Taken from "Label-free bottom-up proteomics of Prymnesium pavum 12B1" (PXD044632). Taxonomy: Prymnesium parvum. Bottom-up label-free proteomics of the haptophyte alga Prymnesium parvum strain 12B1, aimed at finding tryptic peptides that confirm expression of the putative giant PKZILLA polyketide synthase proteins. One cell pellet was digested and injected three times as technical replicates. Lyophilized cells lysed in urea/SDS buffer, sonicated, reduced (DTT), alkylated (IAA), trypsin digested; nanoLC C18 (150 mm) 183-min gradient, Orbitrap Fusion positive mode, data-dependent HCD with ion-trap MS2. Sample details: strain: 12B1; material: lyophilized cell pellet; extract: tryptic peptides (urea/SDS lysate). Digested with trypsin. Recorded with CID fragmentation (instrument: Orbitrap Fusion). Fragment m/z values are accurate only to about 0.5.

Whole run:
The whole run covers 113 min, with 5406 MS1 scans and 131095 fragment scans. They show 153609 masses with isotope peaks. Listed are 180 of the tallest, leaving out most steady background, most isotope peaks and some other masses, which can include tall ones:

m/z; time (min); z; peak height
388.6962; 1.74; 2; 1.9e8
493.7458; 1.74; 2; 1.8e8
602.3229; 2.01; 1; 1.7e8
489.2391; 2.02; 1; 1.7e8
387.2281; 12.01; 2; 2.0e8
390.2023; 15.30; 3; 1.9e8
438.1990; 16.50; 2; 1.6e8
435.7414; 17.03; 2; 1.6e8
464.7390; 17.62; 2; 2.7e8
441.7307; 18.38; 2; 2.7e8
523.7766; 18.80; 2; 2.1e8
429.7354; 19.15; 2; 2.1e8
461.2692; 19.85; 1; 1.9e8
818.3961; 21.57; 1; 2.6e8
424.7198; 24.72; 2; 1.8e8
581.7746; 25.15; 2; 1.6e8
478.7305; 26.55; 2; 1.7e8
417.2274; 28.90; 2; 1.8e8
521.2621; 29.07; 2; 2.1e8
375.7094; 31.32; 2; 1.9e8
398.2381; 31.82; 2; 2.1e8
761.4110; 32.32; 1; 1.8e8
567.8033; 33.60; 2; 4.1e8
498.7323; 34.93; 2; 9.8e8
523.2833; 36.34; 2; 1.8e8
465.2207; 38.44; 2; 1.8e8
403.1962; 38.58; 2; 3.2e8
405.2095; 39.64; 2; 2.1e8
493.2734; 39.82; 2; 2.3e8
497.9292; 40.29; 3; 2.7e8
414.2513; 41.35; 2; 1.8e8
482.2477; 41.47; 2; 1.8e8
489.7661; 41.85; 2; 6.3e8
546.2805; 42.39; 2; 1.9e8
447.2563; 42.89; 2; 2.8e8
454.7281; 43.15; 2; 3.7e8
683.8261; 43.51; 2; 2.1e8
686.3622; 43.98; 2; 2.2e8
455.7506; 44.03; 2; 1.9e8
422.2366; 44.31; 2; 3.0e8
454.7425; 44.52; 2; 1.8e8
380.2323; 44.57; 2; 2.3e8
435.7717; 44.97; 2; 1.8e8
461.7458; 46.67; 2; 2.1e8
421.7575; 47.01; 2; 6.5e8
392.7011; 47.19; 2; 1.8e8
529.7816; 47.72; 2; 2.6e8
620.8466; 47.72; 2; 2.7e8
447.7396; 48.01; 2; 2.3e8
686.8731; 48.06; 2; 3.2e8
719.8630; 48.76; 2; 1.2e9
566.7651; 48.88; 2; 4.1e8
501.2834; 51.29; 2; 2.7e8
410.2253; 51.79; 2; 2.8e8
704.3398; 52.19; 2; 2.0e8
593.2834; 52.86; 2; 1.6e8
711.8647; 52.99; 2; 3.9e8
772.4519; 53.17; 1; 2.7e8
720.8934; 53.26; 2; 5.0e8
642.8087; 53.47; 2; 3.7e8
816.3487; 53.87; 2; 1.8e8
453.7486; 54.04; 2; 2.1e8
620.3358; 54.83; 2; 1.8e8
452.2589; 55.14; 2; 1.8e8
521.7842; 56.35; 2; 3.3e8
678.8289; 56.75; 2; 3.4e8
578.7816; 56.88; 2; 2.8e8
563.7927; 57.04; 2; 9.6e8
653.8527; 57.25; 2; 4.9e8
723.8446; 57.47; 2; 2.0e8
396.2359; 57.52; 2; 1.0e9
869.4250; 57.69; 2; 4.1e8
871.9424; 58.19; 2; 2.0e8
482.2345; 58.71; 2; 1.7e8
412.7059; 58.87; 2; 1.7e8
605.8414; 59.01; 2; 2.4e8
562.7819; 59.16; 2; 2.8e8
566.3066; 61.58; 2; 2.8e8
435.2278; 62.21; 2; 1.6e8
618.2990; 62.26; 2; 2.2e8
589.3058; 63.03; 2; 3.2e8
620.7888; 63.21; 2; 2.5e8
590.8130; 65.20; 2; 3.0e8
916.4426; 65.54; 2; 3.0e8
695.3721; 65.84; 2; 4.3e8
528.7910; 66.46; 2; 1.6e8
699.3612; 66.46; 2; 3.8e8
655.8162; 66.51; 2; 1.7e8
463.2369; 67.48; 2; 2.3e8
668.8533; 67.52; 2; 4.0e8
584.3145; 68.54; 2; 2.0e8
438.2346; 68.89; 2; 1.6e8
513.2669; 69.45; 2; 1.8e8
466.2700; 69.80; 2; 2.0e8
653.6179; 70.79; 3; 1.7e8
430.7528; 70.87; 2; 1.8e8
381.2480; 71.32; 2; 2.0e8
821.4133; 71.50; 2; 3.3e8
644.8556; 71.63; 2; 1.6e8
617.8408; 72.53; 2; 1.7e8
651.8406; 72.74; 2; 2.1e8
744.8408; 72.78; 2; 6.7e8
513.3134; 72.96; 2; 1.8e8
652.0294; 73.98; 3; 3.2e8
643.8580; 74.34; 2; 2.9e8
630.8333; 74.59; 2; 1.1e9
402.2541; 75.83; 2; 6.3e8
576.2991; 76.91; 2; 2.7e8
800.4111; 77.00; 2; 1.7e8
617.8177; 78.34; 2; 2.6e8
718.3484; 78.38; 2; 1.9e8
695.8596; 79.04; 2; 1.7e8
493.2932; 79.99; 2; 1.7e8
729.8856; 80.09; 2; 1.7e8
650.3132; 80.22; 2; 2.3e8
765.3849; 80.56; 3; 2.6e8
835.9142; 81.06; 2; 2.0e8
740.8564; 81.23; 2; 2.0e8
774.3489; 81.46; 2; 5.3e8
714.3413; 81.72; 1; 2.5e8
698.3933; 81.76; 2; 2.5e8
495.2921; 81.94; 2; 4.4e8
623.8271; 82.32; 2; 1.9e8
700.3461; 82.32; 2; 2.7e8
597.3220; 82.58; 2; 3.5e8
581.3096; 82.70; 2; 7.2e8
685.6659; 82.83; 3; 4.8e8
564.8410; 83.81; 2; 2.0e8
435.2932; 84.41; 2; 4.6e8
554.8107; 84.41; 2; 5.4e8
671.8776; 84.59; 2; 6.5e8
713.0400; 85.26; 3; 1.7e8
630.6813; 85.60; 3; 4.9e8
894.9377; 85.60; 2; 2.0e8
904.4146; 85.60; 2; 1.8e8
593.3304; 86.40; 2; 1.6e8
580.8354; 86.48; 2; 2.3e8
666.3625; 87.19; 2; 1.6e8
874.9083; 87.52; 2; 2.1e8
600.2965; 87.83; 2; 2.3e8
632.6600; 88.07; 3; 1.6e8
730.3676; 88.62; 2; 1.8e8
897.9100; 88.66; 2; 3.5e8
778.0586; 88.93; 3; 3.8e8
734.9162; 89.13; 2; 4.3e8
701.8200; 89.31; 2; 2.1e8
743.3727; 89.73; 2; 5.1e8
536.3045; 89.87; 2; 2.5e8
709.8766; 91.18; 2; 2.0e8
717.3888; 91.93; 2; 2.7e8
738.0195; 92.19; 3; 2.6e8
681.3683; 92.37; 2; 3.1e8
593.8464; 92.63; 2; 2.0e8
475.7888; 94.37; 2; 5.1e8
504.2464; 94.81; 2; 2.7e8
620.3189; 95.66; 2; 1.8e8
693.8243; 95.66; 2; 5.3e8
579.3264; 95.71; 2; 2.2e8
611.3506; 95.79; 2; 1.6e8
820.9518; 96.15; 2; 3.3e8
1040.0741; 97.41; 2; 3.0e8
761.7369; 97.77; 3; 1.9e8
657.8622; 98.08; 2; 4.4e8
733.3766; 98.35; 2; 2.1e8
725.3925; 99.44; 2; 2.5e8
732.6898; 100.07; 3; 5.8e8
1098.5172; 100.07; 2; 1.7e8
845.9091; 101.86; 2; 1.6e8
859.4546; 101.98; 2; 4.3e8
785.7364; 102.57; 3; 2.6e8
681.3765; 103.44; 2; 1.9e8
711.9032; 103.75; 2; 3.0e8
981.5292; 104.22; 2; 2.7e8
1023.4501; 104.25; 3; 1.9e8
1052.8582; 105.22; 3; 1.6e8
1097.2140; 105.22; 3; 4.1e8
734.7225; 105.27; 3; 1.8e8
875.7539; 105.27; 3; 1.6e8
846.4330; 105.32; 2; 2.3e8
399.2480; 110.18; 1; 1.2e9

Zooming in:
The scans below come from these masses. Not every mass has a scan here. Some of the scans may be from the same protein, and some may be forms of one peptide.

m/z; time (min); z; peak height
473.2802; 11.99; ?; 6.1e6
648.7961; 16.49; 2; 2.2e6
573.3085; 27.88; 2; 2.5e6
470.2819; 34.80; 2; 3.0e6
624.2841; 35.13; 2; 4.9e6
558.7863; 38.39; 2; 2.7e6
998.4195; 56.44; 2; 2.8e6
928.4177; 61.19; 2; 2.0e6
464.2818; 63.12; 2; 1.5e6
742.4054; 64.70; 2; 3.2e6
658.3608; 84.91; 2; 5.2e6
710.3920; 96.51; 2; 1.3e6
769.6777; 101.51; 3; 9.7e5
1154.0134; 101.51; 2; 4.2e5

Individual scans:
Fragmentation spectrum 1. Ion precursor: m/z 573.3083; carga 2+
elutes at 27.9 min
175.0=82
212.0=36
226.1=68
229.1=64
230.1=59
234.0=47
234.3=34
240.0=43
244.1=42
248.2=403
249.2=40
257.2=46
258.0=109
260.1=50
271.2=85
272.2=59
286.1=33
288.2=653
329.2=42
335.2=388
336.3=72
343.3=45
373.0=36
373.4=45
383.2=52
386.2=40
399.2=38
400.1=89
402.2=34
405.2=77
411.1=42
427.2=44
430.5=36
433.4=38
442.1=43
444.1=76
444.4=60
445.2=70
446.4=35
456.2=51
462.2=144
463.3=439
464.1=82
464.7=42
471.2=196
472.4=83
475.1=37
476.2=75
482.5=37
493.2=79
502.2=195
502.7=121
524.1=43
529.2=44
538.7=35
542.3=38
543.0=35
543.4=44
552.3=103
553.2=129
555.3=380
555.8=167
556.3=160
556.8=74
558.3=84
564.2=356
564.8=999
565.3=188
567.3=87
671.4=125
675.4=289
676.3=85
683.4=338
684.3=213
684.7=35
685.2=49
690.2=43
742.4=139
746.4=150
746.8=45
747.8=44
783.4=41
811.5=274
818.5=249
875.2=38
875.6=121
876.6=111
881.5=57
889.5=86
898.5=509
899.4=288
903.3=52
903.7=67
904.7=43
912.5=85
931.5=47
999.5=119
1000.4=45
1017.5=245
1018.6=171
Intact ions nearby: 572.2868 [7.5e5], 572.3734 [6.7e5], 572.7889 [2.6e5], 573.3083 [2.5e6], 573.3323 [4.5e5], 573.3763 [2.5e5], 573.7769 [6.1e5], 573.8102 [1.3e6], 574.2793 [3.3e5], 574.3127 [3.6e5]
First choice: AAQEAVLQTSK
Confidence: 99%
Annotated peaks:
271.2 b3
335.2 y3
383.2 b4-NH3
400.1 b4
463.3 y4
464.1 y4 M+1
471.2 b5
472.4 b5 M+1
542.3 a6
552.3 b6-H2O
564.8 parent-H2O^2
675.4 y6
676.3 y6 M+1
683.4 b7
746.4 y7
811.5 b8
875.6 y8
912.5 b9
999.5 b10
1000.4 b10 M+1

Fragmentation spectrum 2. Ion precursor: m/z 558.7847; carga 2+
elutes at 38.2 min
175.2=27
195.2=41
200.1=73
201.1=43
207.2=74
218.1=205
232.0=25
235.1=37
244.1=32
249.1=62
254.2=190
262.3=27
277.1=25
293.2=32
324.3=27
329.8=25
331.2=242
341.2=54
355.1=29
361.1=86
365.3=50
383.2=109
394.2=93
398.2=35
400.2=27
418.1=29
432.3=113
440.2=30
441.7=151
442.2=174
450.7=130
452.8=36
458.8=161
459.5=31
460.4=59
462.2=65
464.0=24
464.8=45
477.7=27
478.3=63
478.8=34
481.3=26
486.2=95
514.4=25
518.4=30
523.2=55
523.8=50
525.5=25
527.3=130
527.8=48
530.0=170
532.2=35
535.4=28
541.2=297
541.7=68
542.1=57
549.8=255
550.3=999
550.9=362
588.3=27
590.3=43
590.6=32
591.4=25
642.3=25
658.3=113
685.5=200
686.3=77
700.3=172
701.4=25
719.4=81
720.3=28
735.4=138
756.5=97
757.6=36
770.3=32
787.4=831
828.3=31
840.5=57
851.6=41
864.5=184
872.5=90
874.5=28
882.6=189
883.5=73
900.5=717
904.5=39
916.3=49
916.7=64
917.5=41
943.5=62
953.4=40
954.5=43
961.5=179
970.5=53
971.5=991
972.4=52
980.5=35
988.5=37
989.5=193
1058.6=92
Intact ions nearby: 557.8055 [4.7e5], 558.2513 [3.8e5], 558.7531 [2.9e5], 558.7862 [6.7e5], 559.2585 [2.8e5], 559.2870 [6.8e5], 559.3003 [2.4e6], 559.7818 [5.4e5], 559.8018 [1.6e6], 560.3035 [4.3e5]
First choice: AEEEARAAAAK
Confidence: 90%
Annotated peaks:
218.1 y2
394.2 y8^2
458.8 y9^2 or b4
530.0 b5
549.8 parent-H2O^2
658.3 y7
770.3 y8-NH3
787.4 y8
828.3 b8
916.3 y9
970.5 b10

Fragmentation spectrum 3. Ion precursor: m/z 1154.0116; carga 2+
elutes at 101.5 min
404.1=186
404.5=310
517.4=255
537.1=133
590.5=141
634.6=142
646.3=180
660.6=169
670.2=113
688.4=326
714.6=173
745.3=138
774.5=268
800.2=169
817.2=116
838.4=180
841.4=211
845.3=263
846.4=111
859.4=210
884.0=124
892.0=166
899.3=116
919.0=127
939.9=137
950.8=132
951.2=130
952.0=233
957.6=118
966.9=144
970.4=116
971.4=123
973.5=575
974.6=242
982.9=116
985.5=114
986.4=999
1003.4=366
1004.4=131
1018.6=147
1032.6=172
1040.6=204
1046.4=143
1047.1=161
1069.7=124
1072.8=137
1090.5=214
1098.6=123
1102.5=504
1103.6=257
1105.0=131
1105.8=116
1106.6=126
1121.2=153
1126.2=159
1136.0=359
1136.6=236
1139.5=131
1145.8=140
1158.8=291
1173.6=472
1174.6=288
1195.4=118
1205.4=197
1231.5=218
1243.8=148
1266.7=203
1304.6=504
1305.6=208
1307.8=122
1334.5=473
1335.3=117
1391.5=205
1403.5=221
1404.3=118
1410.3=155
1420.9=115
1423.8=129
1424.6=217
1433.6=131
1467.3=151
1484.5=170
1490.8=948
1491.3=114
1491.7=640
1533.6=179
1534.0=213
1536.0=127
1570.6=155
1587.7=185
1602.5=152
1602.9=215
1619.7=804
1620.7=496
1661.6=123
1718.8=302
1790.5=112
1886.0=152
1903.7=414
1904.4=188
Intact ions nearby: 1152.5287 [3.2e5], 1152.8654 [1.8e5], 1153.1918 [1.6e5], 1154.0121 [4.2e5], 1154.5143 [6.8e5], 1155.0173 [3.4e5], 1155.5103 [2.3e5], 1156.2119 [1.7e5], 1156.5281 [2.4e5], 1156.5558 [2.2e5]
First choice: TAEESAVEGEMAEQAQEIAEGK
Confidence: 99%
Annotated peaks:
404.5 y4
517.4 y5
646.3 y6
670.2 b7-H2O
688.4 b7
774.5 y7
845.3 y8
973.5 y9
974.6 y9 M+1
985.5 b10-H2O
1003.4 b10
1004.4 b10 M+1
1102.5 y10
1103.6 y10 M+1
1173.6 y11
1174.6 y11 M+1
1205.4 b12
1304.6 y12
1305.6 y12 M+1
1334.5 b13
1335.3 b13 M+1
1433.6 y13
1490.8 y14
1533.6 b15
1619.7 y15
1620.7 y15 M+1
1661.6 b16
1718.8 y16
1886.0 b18-H2O
1903.7 b18

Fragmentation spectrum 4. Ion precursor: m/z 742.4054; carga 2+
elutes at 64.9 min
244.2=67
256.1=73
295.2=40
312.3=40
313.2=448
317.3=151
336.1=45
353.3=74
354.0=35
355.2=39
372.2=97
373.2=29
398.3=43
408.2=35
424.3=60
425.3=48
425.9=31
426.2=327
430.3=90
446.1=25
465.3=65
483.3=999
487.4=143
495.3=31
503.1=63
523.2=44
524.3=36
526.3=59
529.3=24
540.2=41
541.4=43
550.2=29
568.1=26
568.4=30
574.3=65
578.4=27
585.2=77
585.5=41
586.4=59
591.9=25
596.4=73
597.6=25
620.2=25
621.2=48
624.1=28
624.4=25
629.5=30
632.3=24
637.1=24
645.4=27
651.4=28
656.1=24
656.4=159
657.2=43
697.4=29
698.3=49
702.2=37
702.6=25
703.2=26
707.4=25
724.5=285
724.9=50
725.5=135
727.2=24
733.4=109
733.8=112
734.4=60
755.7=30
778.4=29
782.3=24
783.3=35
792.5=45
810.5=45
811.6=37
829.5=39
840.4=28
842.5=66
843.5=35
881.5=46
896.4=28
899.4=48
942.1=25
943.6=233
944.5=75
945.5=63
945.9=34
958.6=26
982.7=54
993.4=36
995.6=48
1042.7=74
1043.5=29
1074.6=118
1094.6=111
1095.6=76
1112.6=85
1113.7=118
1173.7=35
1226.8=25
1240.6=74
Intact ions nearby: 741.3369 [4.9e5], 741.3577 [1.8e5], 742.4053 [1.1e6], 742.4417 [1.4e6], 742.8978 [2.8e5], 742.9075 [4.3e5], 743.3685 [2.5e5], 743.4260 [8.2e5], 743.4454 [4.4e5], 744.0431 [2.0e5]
First choice: EQLAVTSVANVQPK
Confidence: 99%
Annotated peaks:
244.2 y2
353.3 b3-H2O
355.2 y3-NH3
372.2 y3
373.2 y3 M+1
424.3 b4-H2O
523.2 b5-H2O
541.4 b5
585.2 y5
624.4 b6-H2O
656.4 y6
733.4 parent-H2O^2
810.5 b8-H2O
842.5 y8
843.5 y8 M+1
881.5 b9-H2O
899.4 b9
943.6 y9
944.5 y9 M+1
995.6 b10-H2O
1042.7 y10
1094.6 b11-H2O
1112.6 b11
1113.7 y11
1226.8 y12
1240.6 b12

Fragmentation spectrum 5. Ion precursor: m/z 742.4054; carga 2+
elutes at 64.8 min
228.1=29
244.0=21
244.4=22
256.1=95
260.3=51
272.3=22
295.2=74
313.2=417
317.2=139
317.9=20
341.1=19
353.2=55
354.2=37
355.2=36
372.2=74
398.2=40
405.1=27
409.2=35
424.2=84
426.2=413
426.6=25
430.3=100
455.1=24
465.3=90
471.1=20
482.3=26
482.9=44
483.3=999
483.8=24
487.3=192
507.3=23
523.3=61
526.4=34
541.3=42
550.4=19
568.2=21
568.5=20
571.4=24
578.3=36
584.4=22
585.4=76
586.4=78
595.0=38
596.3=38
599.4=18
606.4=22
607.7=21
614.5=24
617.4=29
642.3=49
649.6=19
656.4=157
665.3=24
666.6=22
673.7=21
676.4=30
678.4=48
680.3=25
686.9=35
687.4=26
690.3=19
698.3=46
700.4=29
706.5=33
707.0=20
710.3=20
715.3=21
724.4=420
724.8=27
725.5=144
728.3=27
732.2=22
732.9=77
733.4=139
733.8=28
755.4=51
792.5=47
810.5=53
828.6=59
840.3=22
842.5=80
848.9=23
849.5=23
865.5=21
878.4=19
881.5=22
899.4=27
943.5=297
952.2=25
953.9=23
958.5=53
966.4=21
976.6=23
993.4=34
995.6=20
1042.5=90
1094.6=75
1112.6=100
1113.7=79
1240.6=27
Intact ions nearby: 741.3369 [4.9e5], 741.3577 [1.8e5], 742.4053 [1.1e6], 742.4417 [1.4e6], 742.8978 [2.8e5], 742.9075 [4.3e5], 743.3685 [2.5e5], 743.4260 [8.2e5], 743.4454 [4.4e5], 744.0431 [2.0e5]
Same precursor as scan 4 and at about the same time. The peaks in common include scan 4's b11, b12, y3, y5, y6, y8, y9 and y10.
First choice: EQLAVTSVANVQPK
Confidence: 99%
Annotated peaks:
353.2 b3-H2O
372.2 y3
424.2 b4-H2O
523.3 b5-H2O
541.3 b5
585.4 y5
642.3 b6
656.4 y6
733.4 parent-H2O^2
755.4 y7
810.5 b8-H2O
828.6 b8
842.5 y8
881.5 b9-H2O
899.4 b9
943.5 y9
995.6 b10-H2O
1042.5 y10
1094.6 b11-H2O
1112.6 b11
1240.6 b12

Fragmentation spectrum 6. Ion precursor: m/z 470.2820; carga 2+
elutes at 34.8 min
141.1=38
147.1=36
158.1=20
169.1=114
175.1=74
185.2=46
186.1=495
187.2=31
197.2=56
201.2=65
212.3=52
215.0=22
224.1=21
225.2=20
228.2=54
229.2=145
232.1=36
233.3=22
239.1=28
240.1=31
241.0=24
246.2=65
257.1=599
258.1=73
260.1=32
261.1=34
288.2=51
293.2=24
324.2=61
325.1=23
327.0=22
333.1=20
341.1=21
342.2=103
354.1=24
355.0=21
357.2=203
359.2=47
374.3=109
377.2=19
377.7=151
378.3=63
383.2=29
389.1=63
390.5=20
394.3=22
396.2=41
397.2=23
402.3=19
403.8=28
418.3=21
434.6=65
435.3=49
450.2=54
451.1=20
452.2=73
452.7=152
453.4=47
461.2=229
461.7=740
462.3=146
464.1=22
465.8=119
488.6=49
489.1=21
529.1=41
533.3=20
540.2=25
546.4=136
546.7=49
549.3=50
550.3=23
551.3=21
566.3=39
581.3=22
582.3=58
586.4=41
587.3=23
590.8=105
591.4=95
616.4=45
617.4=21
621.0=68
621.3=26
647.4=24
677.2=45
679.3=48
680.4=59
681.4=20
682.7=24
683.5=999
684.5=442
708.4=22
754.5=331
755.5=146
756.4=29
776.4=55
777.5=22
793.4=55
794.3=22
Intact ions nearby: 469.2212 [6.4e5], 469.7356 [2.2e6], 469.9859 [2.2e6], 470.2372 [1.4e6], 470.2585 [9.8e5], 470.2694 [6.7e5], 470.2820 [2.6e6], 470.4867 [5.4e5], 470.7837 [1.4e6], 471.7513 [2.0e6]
First choice: ANAPIVQVK
Confidence: 99%
Annotated peaks:
147.1 y1
169.1 b2-NH3
186.1 b2
229.2 a3 or y2-NH3
239.1 b3-H2O
240.1 b3-NH3
246.2 y2
257.1 b3
342.2 y6^2
354.1 b4
357.2 y3-NH3
374.3 y3
377.7 y7^2
450.2 b5-NH3
451.1 b5-NH3 M+1
461.7 parent-H2O^2
549.3 b6-NH3
550.3 b6-NH3 M+1
566.3 b6
586.4 y5
683.5 y6
684.5 y6 M+1
754.5 y7
755.5 y7 M+1
793.4 b8
794.3 b8 M+1

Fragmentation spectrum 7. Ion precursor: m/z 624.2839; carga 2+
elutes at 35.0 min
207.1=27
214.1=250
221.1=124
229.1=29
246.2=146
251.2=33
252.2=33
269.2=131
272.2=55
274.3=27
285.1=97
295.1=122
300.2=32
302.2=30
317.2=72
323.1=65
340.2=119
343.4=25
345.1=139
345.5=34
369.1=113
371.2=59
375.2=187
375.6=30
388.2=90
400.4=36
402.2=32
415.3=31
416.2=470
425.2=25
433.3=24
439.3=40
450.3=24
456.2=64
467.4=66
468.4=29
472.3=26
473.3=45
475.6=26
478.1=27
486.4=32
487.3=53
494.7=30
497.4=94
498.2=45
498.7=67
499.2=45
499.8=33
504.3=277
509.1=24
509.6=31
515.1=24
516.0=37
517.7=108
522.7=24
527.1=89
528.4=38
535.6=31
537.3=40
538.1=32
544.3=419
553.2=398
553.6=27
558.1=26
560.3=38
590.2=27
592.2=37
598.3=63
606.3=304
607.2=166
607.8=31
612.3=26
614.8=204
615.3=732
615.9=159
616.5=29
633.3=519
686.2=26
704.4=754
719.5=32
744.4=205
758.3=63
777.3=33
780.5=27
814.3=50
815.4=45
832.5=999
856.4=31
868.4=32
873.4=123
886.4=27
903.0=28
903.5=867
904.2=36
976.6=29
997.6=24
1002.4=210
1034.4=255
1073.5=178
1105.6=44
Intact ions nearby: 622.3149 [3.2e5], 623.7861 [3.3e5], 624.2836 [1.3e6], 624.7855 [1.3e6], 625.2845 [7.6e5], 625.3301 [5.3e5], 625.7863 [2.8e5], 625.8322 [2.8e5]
First choice: AAAMAQAEEEAR
Confidence: 99%
Annotated peaks:
214.1 b3
246.2 y2
317.2 a4
345.1 b4
375.2 y3
388.2 a5
416.2 b5
487.3 y4-NH3
504.3 y4
517.7 y9^2
544.3 b6
553.2 y10^2
598.3 b7-NH3
633.3 y5
704.4 y6
744.4 b8
832.5 y7
856.4 b9-NH3
873.4 b9
903.5 y8
1002.4 b10
1034.4 y9
1073.5 b11
1105.6 y10

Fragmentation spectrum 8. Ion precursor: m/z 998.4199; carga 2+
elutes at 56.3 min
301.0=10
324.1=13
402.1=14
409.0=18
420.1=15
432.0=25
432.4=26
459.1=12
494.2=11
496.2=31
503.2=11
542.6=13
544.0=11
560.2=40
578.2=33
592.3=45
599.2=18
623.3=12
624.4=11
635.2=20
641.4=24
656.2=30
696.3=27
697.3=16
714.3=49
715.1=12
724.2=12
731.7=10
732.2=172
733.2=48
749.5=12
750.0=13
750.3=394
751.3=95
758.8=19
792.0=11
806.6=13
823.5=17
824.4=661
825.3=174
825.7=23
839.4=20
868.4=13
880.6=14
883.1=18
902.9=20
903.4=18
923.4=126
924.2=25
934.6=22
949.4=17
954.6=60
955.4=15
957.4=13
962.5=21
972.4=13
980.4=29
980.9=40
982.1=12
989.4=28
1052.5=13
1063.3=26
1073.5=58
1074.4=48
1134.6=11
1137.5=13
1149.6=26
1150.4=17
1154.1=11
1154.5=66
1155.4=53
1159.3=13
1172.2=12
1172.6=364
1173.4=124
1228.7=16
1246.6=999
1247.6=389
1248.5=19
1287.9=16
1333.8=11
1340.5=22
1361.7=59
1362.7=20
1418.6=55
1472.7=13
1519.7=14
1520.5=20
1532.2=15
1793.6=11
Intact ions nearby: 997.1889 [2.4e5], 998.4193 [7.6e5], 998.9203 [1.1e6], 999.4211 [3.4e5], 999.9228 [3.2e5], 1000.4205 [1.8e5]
First choice: ASC(cam)TGTGDPPEVPAC(cam)YEGK
Confidence: 99%
Annotated peaks:
496.2 y4
560.2 b6-H2O
578.2 b6
656.2 y5
732.2 b8-H2O
733.2 b8-H2O M+1
750.3 b8
751.3 b8 M+1
824.4 y7
825.3 y7 M+1
923.4 y8
924.2 y8 M+1
989.4 parent-H2O^2
1073.5 b11
1074.4 b11 M+1
1149.6 y10
1150.4 y10 M+1
1154.5 b12-H2O
1155.4 b12-H2O M+1
1172.6 b12
1173.4 b12 M+1
1246.6 y11
1247.6 y11 M+1
1340.5 b14
1361.7 y12
1362.7 y12 M+1
1418.6 y13

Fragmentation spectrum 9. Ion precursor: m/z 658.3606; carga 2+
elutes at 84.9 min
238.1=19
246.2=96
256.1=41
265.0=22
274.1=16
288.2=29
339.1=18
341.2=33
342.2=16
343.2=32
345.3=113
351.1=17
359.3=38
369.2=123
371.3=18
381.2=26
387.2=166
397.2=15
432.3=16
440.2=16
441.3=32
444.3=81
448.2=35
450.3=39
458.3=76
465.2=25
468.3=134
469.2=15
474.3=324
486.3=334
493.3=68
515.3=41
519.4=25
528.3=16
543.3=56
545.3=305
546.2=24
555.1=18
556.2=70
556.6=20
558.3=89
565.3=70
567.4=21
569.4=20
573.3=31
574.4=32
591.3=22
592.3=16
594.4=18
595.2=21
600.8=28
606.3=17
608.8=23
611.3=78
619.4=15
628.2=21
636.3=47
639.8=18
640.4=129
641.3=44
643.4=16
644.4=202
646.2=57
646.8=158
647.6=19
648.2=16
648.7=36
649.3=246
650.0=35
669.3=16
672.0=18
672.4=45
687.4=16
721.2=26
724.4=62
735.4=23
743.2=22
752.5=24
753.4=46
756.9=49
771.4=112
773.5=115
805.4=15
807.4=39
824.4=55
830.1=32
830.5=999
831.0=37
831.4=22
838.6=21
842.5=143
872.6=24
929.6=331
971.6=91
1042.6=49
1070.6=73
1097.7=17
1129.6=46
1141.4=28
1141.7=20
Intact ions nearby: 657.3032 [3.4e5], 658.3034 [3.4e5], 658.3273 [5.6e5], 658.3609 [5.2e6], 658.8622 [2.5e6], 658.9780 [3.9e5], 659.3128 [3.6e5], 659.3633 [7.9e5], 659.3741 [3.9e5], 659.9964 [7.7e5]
First choice: VSSLVGEVAEVAR
Confidence: 99%
Annotated peaks:
246.2 y2 or a3
256.1 b3-H2O
345.3 y3
359.3 a4
369.2 b4-H2O
387.2 b4
458.3 a5
468.3 b5-H2O
469.2 b5-H2O M+1
474.3 y4
486.3 b5
515.3 a6
543.3 b6
545.3 y5
546.2 y5 M+1
644.4 y6
649.3 parent-H2O^2
672.4 b7
753.4 b8-H2O
771.4 b8
773.5 y7
824.4 b9-H2O
830.5 y8
842.5 b9
929.6 y9
971.6 b10
1070.6 b11
1129.6 y11
1141.7 b12

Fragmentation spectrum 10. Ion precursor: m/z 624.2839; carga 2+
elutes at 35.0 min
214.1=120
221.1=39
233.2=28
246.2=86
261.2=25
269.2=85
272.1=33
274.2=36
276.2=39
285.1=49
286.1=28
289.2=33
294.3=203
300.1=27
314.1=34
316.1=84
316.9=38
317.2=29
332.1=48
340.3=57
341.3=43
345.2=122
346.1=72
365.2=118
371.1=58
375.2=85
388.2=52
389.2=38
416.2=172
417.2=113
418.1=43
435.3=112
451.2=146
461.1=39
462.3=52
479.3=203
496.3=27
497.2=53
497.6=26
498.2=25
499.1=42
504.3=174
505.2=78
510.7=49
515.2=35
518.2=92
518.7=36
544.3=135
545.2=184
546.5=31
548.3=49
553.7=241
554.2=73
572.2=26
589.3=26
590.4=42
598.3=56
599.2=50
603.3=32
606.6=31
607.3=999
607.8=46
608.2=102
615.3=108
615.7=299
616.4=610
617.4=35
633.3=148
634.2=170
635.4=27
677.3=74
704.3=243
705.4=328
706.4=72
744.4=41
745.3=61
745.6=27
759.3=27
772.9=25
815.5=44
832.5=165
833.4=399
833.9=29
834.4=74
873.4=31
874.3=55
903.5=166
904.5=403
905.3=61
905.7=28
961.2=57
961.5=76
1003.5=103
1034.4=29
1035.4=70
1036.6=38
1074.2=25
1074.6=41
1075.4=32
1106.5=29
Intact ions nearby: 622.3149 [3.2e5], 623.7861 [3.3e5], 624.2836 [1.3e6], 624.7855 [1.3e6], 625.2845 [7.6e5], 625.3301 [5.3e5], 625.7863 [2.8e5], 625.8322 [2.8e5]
Same precursor as scan 7 and at about the same time. Shared peaks include scan 7's y2, y3, y4, y5, y6, y7, y8 and y9.
First choice: AAAMAQAEEEAR
Confidence: 99%
Annotated peaks:
214.1 b3
246.2 y2
345.2 b4
375.2 y3
388.2 a5
416.2 b5
504.3 y4
505.2 y4 M+1
544.3 b6
598.3 b7-NH3
633.3 y5
704.3 y6
744.4 b8
832.5 y7
873.4 b9
903.5 y8
1034.4 y9

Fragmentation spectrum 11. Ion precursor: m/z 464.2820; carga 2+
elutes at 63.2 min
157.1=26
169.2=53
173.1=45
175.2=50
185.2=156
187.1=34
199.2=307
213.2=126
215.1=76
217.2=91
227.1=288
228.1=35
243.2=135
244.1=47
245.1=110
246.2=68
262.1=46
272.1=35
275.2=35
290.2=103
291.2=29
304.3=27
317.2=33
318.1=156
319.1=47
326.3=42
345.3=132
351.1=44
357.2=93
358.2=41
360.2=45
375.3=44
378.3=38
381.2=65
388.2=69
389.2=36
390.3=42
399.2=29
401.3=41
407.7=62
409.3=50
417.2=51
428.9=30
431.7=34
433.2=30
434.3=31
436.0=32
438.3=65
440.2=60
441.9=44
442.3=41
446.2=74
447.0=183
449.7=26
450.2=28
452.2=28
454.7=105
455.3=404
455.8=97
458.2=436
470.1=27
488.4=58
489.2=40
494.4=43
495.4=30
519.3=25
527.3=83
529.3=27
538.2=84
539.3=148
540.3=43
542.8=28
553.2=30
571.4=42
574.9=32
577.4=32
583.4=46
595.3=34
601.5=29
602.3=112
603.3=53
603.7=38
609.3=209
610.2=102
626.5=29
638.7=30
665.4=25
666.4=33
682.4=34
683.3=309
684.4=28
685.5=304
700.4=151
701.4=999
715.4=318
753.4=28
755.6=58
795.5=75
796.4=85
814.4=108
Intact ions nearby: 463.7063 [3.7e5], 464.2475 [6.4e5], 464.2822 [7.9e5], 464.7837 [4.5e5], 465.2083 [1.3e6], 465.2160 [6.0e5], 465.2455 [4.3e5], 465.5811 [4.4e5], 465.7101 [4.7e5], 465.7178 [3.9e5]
First choice: IENLLVAR
Confidence: 95%
Annotated peaks:
157.1 y1-H2O
175.2 y1
215.1 a2
243.2 b2
345.3 y3
357.2 b3
455.3 parent-H2O^2
458.2 y4
583.4 b5
665.4 b6-NH3
682.4 b6
685.5 y6
753.4 b7
796.4 y7-H2O
814.4 y7

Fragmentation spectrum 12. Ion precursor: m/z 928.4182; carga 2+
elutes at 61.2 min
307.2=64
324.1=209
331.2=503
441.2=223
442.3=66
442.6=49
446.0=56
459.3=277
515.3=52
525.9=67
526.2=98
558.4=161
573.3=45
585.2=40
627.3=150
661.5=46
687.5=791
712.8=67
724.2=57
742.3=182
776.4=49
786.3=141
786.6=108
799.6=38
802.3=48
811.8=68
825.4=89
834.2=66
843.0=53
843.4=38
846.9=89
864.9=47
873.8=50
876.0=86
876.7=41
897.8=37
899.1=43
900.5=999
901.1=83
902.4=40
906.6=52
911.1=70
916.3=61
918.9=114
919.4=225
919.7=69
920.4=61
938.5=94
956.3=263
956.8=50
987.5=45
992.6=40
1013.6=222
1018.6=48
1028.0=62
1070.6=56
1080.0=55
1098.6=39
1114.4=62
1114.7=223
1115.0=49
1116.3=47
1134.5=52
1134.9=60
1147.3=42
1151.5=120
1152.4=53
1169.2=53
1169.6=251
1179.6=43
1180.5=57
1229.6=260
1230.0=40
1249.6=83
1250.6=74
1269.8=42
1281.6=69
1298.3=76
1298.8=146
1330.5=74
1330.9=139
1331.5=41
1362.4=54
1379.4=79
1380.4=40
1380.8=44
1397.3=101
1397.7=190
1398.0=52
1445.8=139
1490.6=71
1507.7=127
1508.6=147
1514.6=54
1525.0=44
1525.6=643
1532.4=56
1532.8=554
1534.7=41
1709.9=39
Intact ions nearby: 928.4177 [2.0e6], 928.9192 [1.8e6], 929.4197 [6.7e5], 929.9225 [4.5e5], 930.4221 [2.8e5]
First choice: YC(cam)SDTDTINVEVQPSK
Confidence: 99%
Annotated peaks:
324.1 b2
331.2 y3
441.2 y4-H2O
459.3 y4
526.2 b4
558.4 y5
627.3 b5
687.5 y6
724.2 b6-H2O
742.3 b6
786.3 y7
825.4 b7-H2O
843.4 b7
846.9 y15^2
900.5 y8
919.4 parent-H2O^2
938.5 b8-H2O
956.3 b8
1013.6 y9
1070.6 b9
1114.7 y10
1151.5 b10-H2O
1169.6 b10
1229.6 y11
1281.6 b11-NH3
1330.9 y12
1397.7 b12
1445.8 y13
1507.7 b13-H2O
1525.6 b13
1532.8 y14
1709.9 b15

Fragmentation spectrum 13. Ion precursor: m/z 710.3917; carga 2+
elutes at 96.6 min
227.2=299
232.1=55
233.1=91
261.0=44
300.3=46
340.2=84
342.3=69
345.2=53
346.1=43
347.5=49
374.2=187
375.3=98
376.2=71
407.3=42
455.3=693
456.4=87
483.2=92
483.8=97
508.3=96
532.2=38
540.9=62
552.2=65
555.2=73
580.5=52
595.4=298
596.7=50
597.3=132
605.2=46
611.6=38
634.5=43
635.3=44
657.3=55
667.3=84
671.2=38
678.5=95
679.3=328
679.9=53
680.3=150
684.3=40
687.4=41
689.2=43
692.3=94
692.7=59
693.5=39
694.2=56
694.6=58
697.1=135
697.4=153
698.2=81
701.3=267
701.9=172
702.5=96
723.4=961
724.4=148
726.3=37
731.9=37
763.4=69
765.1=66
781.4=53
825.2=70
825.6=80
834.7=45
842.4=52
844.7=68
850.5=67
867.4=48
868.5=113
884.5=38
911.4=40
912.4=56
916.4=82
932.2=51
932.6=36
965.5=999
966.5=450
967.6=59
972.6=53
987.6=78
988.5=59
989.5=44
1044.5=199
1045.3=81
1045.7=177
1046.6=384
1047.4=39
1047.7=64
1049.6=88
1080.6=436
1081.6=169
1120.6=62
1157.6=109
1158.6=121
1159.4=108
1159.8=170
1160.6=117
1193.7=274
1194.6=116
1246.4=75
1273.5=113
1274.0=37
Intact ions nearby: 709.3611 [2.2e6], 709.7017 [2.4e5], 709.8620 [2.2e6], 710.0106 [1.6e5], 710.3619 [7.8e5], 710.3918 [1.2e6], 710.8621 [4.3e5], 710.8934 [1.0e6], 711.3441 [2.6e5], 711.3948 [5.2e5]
First choice: LLLDPSSVSYGLR
Confidence: 99%
Annotated peaks:
227.2 b2
340.2 b3
345.2 y3
455.3 b4
456.4 b4 M+1
483.2 y9^2
508.3 y4
595.4 y5
597.3 y11^2
701.3 parent-H2O^2
726.3 b7
763.4 y7-H2O
781.4 y7
825.6 b8
850.5 y8-H2O
868.5 y8
965.5 y9
966.5 y9 M+1
1080.6 y10
1081.6 y10 M+1
1193.7 y11
1194.6 y11 M+1

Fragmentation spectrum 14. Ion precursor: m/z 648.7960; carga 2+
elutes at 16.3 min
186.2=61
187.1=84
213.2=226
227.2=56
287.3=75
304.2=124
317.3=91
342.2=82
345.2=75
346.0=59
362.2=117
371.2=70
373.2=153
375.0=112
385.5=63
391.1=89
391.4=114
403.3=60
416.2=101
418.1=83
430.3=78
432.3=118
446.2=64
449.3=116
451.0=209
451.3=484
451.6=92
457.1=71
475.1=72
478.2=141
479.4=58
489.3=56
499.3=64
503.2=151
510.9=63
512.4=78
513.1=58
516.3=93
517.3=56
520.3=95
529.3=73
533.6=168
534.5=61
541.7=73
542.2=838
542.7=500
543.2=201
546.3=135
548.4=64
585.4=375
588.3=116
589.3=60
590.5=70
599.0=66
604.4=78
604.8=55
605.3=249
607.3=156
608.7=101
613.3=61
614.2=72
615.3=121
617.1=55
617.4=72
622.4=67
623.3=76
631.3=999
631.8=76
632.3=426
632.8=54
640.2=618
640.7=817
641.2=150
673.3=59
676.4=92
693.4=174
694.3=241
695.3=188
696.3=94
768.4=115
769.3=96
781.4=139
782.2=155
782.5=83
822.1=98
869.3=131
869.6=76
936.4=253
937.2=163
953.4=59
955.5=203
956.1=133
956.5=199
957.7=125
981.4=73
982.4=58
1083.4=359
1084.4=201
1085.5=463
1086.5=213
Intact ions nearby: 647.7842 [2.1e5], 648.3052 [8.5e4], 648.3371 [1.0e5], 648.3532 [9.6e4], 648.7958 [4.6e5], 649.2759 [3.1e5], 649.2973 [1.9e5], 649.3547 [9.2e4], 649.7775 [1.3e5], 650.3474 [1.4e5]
First choice: VLESSSSESSER
Confidence: 99%
Annotated peaks:
213.2 b2
304.2 y2
342.2 b3
373.2 y3-H2O
391.1 y3
478.2 y4
479.4 y4 M+1
516.3 b5
542.7 y10^2
585.4 b6-H2O
607.3 y5
640.2 parent-H2O^2
640.7 parent-NH3^2
676.4 y6-H2O
694.3 y6
781.4 y7
955.5 y9

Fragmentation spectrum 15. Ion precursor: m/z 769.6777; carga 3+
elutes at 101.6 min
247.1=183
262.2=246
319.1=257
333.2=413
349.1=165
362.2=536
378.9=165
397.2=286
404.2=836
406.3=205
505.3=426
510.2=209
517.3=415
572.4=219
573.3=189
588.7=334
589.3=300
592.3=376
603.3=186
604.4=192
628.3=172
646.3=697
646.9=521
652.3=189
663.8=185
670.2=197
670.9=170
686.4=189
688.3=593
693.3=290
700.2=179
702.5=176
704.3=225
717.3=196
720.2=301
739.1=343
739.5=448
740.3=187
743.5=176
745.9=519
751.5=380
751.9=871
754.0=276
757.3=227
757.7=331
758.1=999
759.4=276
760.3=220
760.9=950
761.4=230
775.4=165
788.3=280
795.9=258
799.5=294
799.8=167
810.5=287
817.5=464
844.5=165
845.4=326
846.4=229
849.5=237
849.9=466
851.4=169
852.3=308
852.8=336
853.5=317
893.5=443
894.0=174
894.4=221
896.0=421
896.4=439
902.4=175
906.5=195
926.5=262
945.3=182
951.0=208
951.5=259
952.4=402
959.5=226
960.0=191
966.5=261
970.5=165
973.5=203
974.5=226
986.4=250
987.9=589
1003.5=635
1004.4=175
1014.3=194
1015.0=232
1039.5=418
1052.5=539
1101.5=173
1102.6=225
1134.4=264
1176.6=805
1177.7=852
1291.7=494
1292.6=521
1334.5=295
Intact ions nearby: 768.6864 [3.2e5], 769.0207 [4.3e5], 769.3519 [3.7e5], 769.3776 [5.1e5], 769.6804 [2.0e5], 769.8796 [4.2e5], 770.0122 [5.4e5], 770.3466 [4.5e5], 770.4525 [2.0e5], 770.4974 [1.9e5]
The same neutral mass as scan 3, in a different charge state and at about the same time. Recurring here: scan 3's b7, b13, y4, y5, y6, y8, y9 and y10.
First choice: TAEESAVEGEMAEQAQEIAEGK
Confidence: 99%
Annotated peaks:
333.2 y3
404.2 y4
517.3 y5
589.3 b6
603.3 b12^2
628.3 y6-H2O
646.3 y6
688.3 b7
717.3 y13^2
745.9 y14^2
810.5 y15^2
845.4 y8
846.4 y8 M+1
896.4 b17^2
952.4 b18^2
973.5 y9
987.9 b19^2
1003.5 b10 or y19^2
1052.5 b20^2
1102.6 y10
1134.4 b11
1334.5 b13

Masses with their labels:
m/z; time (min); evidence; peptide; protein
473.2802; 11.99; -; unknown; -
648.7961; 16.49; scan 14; VLESSSSESSER; Uncharacterized protein (A0AB34K664)
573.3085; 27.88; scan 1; AAQEAVLQTSK; Uncharacterized protein (A0AB34JH56)
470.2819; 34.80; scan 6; ANAPIVQVK; Uncharacterized protein (A0AB34JH56)
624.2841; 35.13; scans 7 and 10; AAAMAQAEEEAR; Uncharacterized protein (A0AB34JH56)
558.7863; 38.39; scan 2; AEEEARAAAAK; Uncharacterized protein (A0AB34JH56)
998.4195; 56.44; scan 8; ASC(cam)TGTGDPPEVPAC(cam)YEGK; Uncharacterized protein (A0AB34IME5)
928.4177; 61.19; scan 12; YC(cam)SDTDTINVEVQPSK; Uncharacterized protein (A0AB34IME5)
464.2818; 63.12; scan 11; IENLLVAR; Xaa-Pro aminopeptidase (A0AB34ITT1)
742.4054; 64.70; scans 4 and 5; EQLAVTSVANVQPK; Uncharacterized protein (A0AB34K664)
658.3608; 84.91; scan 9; VSSLVGEVAEVAR; Uncharacterized protein (A0AB34K664)
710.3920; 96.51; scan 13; LLLDPSSVSYGLR; Xaa-Pro aminopeptidase (A0AB34ITT1)
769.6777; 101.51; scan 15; TAEESAVEGEMAEQAQEIAEGK; Uncharacterized protein (A0AB34JH56)
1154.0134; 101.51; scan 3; TAEESAVEGEMAEQAQEIAEGK; Uncharacterized protein (A0AB34JH56)

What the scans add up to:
- Scans 1, 2, 3, 6, 7, 10 and 15: 5 peptides of Uncharacterized protein (AB1Y20_022011, A0AB34JH56). These scans cover residues 121-140, 315-336, 423-433 and 506-517 of its 1009 residues.
- Scans 4, 5, 9 and 14: 3 peptides of Uncharacterized protein (AB1Y20_000377, A0AB34K664). These scans cover residues 77-103 and 143-154 of its 231 residues.
- Scans 8 and 12: 2 peptides of Uncharacterized protein (AB1Y20_012784, A0AB34IME5). These scans cover residues 22-40 and 106-121 of its 135 residues.
- Scans 11 and 13: 2 peptides of Xaa-Pro aminopeptidase (AB1Y20_007803, A0AB34ITT1). These scans cover residues 327-339 and 577-584 of its 672 residues.